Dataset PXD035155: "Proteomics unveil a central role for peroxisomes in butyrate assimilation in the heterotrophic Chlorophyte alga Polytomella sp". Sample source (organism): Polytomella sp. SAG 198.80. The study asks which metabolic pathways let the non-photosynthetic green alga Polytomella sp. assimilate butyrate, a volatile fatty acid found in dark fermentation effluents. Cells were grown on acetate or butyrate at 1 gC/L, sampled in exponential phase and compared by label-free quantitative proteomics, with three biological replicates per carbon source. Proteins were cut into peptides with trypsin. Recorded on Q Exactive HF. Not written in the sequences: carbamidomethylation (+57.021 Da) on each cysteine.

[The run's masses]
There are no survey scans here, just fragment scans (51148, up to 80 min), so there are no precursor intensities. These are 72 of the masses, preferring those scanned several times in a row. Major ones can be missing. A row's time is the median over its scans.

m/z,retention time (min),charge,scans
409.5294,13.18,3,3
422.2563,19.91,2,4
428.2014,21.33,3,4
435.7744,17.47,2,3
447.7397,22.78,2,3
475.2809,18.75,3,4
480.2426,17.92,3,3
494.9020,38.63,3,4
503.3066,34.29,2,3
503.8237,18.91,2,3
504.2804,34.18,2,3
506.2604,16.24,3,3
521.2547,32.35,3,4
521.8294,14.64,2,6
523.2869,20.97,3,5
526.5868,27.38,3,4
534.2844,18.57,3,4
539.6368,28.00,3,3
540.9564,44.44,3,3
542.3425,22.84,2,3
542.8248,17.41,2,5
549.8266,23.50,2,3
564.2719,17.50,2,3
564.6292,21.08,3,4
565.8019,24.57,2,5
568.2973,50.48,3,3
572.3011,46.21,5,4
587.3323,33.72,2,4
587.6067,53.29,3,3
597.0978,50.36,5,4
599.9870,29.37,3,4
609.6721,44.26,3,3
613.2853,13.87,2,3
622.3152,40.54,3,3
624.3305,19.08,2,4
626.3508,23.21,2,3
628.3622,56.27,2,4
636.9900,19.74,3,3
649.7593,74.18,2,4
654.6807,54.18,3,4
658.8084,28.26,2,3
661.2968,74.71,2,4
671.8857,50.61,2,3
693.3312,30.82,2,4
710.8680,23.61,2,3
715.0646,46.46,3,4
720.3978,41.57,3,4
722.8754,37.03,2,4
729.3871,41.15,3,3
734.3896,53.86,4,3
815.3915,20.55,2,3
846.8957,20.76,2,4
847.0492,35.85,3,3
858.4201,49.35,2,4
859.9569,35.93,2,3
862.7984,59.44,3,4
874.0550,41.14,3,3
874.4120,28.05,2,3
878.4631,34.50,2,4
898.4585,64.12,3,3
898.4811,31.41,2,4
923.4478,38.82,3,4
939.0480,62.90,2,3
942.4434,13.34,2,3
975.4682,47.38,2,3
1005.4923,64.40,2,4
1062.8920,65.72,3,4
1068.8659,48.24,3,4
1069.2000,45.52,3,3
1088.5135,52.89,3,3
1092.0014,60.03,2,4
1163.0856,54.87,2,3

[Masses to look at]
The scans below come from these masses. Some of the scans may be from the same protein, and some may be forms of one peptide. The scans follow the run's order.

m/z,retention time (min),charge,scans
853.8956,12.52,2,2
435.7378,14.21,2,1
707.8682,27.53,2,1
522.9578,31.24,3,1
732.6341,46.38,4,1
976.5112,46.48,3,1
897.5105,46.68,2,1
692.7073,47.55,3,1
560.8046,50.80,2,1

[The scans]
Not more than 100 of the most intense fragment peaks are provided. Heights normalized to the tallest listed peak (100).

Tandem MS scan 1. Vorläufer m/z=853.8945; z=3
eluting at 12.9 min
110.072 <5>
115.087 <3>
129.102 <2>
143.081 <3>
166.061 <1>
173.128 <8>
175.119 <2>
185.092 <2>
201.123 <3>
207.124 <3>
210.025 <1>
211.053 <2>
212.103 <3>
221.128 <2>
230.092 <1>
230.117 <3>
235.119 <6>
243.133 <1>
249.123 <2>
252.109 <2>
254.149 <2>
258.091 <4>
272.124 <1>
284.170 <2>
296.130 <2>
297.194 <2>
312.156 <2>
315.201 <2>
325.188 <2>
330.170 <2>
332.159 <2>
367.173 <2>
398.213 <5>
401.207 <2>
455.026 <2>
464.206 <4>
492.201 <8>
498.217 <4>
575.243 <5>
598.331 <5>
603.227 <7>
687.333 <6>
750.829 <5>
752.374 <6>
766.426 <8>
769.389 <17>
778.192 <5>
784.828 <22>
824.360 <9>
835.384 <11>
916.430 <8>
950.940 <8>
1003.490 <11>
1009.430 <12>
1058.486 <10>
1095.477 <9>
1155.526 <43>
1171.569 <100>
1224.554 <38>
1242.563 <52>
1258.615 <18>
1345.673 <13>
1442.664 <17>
Top hit: no peptide assigned

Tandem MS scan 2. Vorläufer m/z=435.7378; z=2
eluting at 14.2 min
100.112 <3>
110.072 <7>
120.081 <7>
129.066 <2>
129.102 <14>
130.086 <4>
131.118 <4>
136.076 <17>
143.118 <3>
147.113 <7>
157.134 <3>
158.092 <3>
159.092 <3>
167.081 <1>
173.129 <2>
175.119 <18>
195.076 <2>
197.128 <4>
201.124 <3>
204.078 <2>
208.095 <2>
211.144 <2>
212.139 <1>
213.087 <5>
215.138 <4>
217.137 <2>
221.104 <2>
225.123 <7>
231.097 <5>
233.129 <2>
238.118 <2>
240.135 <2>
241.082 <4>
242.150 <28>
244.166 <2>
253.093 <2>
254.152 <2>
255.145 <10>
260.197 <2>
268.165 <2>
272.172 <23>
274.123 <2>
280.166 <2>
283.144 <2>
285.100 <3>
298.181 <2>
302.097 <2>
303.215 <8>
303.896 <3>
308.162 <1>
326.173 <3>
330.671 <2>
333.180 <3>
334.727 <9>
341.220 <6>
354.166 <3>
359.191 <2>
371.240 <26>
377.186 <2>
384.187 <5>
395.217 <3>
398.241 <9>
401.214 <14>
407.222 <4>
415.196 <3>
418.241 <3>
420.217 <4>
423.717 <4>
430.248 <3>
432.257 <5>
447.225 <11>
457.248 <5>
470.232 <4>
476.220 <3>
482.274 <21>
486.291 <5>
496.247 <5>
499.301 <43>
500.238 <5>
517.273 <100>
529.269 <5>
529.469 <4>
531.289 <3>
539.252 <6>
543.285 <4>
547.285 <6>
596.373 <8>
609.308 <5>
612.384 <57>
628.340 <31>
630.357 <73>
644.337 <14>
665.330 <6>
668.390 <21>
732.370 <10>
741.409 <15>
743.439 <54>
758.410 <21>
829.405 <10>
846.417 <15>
Top hit: EELQVPR (confidence 98%)
From: glutamate--tRNA ligase (A6XGW7, Polytomella parva)
What each peak is:
| m/z | ion |
|---|---|
| 175.12 | y1+ |
| 272.17 | y2+ |
| 371.24 | y3+ |
| 499.30 | y4+ |
| 612.38 | y5+ |
| 500.24 | b4+ |
| 158.09 | y1-NH3+ |
| 255.15 | y2-NH3+ |
| 482.27 | y4-NH3+ |
| 298.18 | y5-NH3++ |
| 241.08 | b2-H2O+ |
| 354.17 | b3-H2O+ |
| 231.10 | a2+ |
| 341.22 | int LQV |

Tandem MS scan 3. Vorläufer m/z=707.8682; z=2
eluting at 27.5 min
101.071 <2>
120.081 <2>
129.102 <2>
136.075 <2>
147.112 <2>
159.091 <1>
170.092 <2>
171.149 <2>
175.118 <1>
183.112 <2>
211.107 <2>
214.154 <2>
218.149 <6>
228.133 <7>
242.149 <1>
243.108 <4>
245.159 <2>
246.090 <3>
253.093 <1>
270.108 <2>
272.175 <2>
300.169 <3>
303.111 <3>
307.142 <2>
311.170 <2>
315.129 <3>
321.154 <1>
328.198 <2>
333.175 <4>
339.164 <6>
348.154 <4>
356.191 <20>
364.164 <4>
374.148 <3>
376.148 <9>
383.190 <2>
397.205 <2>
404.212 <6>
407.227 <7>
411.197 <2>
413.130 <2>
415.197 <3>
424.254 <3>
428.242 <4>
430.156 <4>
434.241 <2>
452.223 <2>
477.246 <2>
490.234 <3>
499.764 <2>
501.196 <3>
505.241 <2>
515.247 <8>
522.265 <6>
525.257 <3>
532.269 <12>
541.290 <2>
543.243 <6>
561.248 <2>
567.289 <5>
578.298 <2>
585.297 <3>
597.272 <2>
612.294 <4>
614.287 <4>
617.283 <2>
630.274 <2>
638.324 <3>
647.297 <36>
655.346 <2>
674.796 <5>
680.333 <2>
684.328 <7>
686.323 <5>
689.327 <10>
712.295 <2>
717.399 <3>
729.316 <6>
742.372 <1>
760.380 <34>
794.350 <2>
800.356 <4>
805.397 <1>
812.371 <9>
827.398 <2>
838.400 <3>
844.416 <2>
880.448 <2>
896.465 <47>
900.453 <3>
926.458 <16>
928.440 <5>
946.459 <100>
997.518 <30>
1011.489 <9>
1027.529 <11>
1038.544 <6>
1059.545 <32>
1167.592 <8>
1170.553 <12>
Top hit: LNQIWIDQADAK (confidence 99%)
From: glutamate--tRNA ligase (A6XGW7, Polytomella parva)
What each peak is:
| m/z | ion |
|---|---|
| 147.11 | y1+ |
| 218.15 | y2+ |
| 333.18 | y3+ |
| 404.21 | y4+ |
| 532.27 | y5+ |
| 647.30 | y6+ |
| 760.38 | y7+ |
| 946.46 | y8+ |
| 1059.55 | y9+ |
| 228.13 | b2+ |
| 356.19 | b3+ |
| 129.10 | y1-H2O+ |
| 515.25 | y5-NH3+ |
| 630.27 | y6-NH3+ |
| 742.37 | y7-H2O+ |
| 585.30 | y10-H2O++ |
| 211.11 | b2-NH3+ |
| 339.16 | b3-NH3+ |
| 638.32 | b5-NH3+ |
| 328.20 | a3+ |
| 214.15 | int QI-CO |
| 242.15 | int QI |
| 243.11 | int NQ |
| 272.18 | int IW-CO |
| 300.17 | int IW |
| 315.13 | int DQA |
| 415.20 | int WID |
| 430.16 | int DQAD |
| 101.07 | Imm-Q |
| 159.09 | Imm-W |

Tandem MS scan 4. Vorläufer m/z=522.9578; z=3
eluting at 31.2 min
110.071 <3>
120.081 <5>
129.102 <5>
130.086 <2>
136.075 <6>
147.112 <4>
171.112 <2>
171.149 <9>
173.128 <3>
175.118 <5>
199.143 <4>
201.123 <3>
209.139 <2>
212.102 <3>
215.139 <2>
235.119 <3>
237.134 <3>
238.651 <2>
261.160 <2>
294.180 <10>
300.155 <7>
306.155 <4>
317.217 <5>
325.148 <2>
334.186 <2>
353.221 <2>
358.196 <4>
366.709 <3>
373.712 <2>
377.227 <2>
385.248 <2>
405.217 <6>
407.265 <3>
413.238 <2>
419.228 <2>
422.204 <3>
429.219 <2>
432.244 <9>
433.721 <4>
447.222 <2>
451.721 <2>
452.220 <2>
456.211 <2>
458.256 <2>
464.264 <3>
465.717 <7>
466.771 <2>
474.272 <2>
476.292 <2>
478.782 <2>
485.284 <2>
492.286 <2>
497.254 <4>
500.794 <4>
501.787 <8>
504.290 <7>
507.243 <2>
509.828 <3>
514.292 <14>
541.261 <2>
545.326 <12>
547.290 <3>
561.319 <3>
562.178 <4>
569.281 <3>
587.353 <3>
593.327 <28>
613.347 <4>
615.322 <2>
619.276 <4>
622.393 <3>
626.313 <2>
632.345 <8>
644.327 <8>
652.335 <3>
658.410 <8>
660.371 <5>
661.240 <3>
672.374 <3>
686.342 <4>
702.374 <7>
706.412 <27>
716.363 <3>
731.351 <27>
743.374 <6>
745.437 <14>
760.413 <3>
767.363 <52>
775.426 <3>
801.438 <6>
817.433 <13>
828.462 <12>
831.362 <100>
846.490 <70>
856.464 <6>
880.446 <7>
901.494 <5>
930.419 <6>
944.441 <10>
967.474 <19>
Top hit: APHVVQTQLGEIFK (confidence 99%)
From: Importin N-terminal domain-containing protein (PPAR00522_LOCUS12286, A0A7S0V0E3, Polytomella parva)
What each peak is:
| m/z | ion |
|---|---|
| 147.11 | y1+ |
| 294.18 | y2+ |
| 407.27 | y3+ |
| 593.33 | y5+ |
| 706.41 | y6+ |
| 306.16 | b3+ |
| 504.29 | b5+ |
| 632.35 | b6+ |
| 129.10 | y1-H2O+ |
| 130.09 | y1-NH3+ |
| 615.32 | b6-NH3+ |
| 716.36 | b7-NH3+ |
| 358.20 | b7-H2O++ |
| 476.29 | a5+ |
| 110.07 | Imm-H |
| 120.08 | Imm-F |

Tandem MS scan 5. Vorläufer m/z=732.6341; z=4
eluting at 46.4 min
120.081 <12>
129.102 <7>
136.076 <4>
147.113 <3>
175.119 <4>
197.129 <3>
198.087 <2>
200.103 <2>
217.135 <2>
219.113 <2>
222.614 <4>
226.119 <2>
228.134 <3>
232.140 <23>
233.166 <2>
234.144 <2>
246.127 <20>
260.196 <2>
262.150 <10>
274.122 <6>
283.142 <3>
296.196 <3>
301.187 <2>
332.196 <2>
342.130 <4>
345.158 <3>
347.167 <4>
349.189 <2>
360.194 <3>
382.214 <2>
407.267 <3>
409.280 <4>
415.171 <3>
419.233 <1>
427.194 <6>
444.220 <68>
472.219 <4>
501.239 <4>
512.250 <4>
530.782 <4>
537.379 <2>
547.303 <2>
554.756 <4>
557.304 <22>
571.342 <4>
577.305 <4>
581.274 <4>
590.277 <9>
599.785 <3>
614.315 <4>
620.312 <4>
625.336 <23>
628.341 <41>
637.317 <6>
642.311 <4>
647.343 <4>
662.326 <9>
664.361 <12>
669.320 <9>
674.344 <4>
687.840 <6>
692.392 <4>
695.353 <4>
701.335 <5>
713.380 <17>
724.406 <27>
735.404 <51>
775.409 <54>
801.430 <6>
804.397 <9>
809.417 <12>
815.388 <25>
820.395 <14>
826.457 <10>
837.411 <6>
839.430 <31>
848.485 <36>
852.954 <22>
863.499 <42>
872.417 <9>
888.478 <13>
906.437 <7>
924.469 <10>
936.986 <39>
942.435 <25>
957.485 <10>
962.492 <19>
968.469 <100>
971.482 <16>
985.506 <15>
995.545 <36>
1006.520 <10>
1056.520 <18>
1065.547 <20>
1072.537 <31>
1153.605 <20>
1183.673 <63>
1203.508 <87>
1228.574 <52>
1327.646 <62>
Top hit: KGYYIVDEPYVSSDKPVVLFAIPDGR (confidence 99%)
From: glutamate--tRNA ligase (A6XGW7, Polytomella parva)
What each peak is:
| m/z | ion |
|---|---|
| 175.12 | y1+ |
| 232.14 | y2+ |
| 347.17 | y3+ |
| 444.22 | y4+ |
| 222.61 | y4++ |
| 557.30 | y5+ |
| 628.34 | y6+ |
| 775.41 | y7+ |
| 1183.67 | y11+ |
| 349.19 | b3+ |
| 512.25 | b4+ |
| 625.34 | b5+ |
| 724.41 | b6+ |
| 839.43 | b7+ |
| 968.47 | b8+ |
| 1327.65 | b11+ |
| 427.19 | y4-NH3+ |
| 197.13 | int PV |
| 219.11 | int FA |
| 296.20 | int PVV |
| 332.20 | int LFA |
| 342.13 | int DEP |
| 360.19 | int PYV |
| 409.28 | int PVVL |
| 120.08 | Imm-F |
| 136.08 | Imm-Y |

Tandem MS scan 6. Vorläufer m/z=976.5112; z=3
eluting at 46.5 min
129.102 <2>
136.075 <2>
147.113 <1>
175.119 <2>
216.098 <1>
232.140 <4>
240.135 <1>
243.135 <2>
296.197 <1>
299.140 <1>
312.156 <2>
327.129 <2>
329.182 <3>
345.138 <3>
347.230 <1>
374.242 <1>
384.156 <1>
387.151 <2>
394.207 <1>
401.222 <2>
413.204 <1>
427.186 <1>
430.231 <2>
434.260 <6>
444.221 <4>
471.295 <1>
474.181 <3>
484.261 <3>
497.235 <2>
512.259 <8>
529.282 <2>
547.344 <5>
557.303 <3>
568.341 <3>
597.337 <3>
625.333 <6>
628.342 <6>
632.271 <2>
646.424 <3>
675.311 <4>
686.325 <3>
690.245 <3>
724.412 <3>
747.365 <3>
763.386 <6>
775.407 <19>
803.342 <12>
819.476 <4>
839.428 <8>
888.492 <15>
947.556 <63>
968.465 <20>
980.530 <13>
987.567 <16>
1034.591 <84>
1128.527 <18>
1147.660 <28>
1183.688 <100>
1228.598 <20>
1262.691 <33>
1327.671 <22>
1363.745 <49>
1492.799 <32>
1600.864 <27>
Same neutral mass as scan 5, at another charge and at about the same time. Shared peaks include that scan's b11+, y1+, y2+, y4+, y5+, y6+, y7+ and y11+.
Top hit: KGYYIVDEPYVSSDKPVVLFAIPDGR (confidence 99%)
From: glutamate--tRNA ligase (A6XGW7, Polytomella parva)
What each peak is:
| m/z | ion |
|---|---|
| 175.12 | y1+ |
| 232.14 | y2+ |
| 444.22 | y4+ |
| 557.30 | y5+ |
| 628.34 | y6+ |
| 775.41 | y7+ |
| 888.49 | y8+ |
| 987.57 | y9+ |
| 1183.69 | y11+ |
| 1600.86 | y15+ |
| 980.53 | y18++ |
| 625.33 | b5+ |
| 724.41 | b6+ |
| 839.43 | b7+ |
| 968.47 | b8+ |
| 1228.60 | b10+ |
| 1327.67 | b11+ |
| 427.19 | y4-NH3+ |
| 597.34 | a5+ |
| 296.20 | int PVV |
| 384.16 | int GYY |
| 136.08 | Imm-Y |

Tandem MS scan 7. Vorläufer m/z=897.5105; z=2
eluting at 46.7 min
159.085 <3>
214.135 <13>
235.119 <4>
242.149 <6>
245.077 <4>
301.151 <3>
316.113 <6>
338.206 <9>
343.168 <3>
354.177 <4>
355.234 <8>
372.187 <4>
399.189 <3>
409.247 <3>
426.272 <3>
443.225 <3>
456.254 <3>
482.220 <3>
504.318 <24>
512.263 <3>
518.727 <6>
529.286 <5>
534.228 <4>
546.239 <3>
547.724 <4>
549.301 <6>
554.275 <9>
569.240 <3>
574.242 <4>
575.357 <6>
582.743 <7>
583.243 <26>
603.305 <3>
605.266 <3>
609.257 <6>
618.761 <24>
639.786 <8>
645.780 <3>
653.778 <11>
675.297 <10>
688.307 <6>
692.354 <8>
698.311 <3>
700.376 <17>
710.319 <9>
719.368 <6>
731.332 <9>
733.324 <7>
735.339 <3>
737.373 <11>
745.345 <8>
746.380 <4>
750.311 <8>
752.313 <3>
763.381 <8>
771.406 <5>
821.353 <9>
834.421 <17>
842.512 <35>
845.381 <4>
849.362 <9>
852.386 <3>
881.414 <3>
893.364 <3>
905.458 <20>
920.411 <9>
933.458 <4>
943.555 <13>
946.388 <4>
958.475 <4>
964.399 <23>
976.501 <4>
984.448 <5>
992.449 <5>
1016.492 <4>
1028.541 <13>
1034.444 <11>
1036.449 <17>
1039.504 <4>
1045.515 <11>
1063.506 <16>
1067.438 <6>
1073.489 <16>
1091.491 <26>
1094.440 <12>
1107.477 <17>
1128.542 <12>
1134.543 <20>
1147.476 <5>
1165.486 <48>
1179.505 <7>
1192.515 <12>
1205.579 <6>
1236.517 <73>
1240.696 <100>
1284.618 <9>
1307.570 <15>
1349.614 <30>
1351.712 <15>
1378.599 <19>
Top hit: QLLAQPAETPGLAPFLK (confidence 99%)
From: Importin N-terminal domain-containing protein (PPAR00522_LOCUS12286, A0A7S0V0E3, Polytomella parva)
What each peak is:
| m/z | ion |
|---|---|
| 504.32 | y4+ |
| 575.36 | y5+ |
| 842.51 | y8+ |
| 943.56 | y9+ |
| 1240.70 | y12+ |
| 242.15 | b2+ |
| 355.23 | b3+ |
| 426.27 | b4+ |
| 1351.71 | y13-NH3+ |
| 338.21 | b3-NH3+ |
| 409.25 | b4-NH3+ |
| 399.19 | int PAET |

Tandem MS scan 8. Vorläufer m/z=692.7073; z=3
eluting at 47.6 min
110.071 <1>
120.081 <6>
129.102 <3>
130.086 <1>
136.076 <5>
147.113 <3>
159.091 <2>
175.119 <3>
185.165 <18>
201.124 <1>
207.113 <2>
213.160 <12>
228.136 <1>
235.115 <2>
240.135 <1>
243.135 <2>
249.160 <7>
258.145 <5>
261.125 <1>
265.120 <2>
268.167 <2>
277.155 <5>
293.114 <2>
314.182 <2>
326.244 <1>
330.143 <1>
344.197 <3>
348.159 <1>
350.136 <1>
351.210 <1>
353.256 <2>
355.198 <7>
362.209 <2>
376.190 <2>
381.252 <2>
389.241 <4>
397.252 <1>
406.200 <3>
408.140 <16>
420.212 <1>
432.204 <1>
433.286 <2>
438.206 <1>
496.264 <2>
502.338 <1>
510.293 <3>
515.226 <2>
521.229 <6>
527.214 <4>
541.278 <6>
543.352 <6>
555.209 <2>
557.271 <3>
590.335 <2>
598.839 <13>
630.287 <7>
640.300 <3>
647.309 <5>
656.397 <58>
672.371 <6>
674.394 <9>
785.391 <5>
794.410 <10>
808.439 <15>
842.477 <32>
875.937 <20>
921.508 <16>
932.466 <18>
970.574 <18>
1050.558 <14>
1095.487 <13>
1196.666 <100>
Top hit: VIIYEDFPEKWPGLIEK (confidence 99%)
From: Importin N-terminal domain-containing protein (PPAR00522_LOCUS12286, A0A7S0V0E3, Polytomella parva)
What each peak is:
| m/z | ion |
|---|---|
| 147.11 | y1+ |
| 389.24 | y3+ |
| 656.40 | y6+ |
| 842.48 | y7+ |
| 970.57 | y8+ |
| 1196.67 | y10+ |
| 598.84 | y10++ |
| 672.37 | y11++ |
| 794.41 | y13++ |
| 875.94 | y14++ |
| 213.16 | b2+ |
| 326.24 | b3+ |
| 129.10 | y1-H2O+ |
| 130.09 | y1-NH3+ |
| 258.15 | y2-H2O+ |
| 185.17 | a2+ |
| 243.14 | int IE |
| 249.16 | int IY-CO |
| 265.12 | int YE-CO |
| 268.17 | int PGL |
| 277.16 | int IY |
| 293.11 | int YE |
| 355.20 | int PEK |
| 381.25 | int PGLI |
| 406.20 | int IYE |
| 408.14 | int YED |
| 510.29 | int PGLIE |
| 541.28 | int PEKW |
| 555.21 | int YEDF |
| 120.08 | Imm-F |
| 136.08 | Imm-Y |
| 159.09 | Imm-W |

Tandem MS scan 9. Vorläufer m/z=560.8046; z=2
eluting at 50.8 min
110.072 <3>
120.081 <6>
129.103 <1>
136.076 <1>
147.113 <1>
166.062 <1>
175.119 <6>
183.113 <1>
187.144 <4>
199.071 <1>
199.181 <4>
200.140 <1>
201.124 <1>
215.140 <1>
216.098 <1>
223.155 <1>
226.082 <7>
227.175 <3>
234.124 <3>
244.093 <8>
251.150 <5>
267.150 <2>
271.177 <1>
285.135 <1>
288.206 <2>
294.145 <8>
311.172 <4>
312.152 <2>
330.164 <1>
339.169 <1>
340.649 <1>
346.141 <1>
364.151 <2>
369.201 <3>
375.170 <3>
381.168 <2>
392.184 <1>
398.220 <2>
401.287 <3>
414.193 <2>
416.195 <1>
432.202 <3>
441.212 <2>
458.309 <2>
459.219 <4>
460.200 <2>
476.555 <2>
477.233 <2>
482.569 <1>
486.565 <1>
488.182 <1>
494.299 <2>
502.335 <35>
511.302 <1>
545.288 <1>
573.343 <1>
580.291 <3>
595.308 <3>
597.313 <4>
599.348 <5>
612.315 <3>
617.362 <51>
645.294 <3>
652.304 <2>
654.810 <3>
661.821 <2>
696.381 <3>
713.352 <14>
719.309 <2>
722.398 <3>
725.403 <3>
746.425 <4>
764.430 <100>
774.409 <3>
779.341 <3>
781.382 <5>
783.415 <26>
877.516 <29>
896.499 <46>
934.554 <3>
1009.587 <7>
Top hit: ENIFDTLLR (confidence 99%)
From: Importin N-terminal domain-containing protein (PPAR00522_LOCUS12286, A0A7S0V0E3, Polytomella parva)
What each peak is:
| m/z | ion |
|---|---|
| 175.12 | y1+ |
| 288.21 | y2+ |
| 401.29 | y3+ |
| 502.34 | y4+ |
| 617.36 | y5+ |
| 764.43 | y6+ |
| 877.52 | y7+ |
| 244.09 | b2+ |
| 271.18 | y2-NH3+ |
| 599.35 | y5-H2O+ |
| 746.43 | y6-H2O+ |
| 226.08 | b2-H2O+ |
| 339.17 | b3-H2O+ |
| 216.10 | a2+ |
| 187.14 | int TL-CO |
| 199.18 | int LL-CO |
| 215.14 | int TL |
| 227.18 | int LL |
| 330.16 | int DTL |
| 346.14 | int FDT-H2O |
| 364.15 | int FDT |
| 477.23 | int IFDT |
| 120.08 | Imm-F |

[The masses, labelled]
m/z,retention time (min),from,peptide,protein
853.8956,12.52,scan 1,not assigned,-
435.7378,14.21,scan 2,EELQVPR,glutamate--tRNA ligase (A6XGW7)
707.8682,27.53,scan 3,LNQIWIDQADAK,glutamate--tRNA ligase (A6XGW7)
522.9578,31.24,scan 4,APHVVQTQLGEIFK,Importin N-terminal domain-containing protein (A0A7S0V0E3)
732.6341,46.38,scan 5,KGYYIVDEPYVSSDKPVVLFAIPDGR,glutamate--tRNA ligase (A6XGW7)
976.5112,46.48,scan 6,KGYYIVDEPYVSSDKPVVLFAIPDGR,glutamate--tRNA ligase (A6XGW7)
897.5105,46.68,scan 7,QLLAQPAETPGLAPFLK,Importin N-terminal domain-containing protein (A0A7S0V0E3)
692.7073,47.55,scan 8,VIIYEDFPEKWPGLIEK,Importin N-terminal domain-containing protein (A0A7S0V0E3)
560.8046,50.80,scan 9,ENIFDTLLR,Importin N-terminal domain-containing protein (A0A7S0V0E3)

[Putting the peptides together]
- Scans 2, 3, 5 and 6: 3 peptides of glutamate--tRNA ligase (A6XGW7, Polytomella parva). These scans cover residues 21-27, 42-53 and 169-194 of its 195 residues.
- Scans 4, 7, 8 and 9: 4 peptides of Importin N-terminal domain-containing protein (PPAR00522_LOCUS12286, A0A7S0V0E3, Polytomella parva). These scans cover residues 95-134 and 189-205 of its 1053 residues.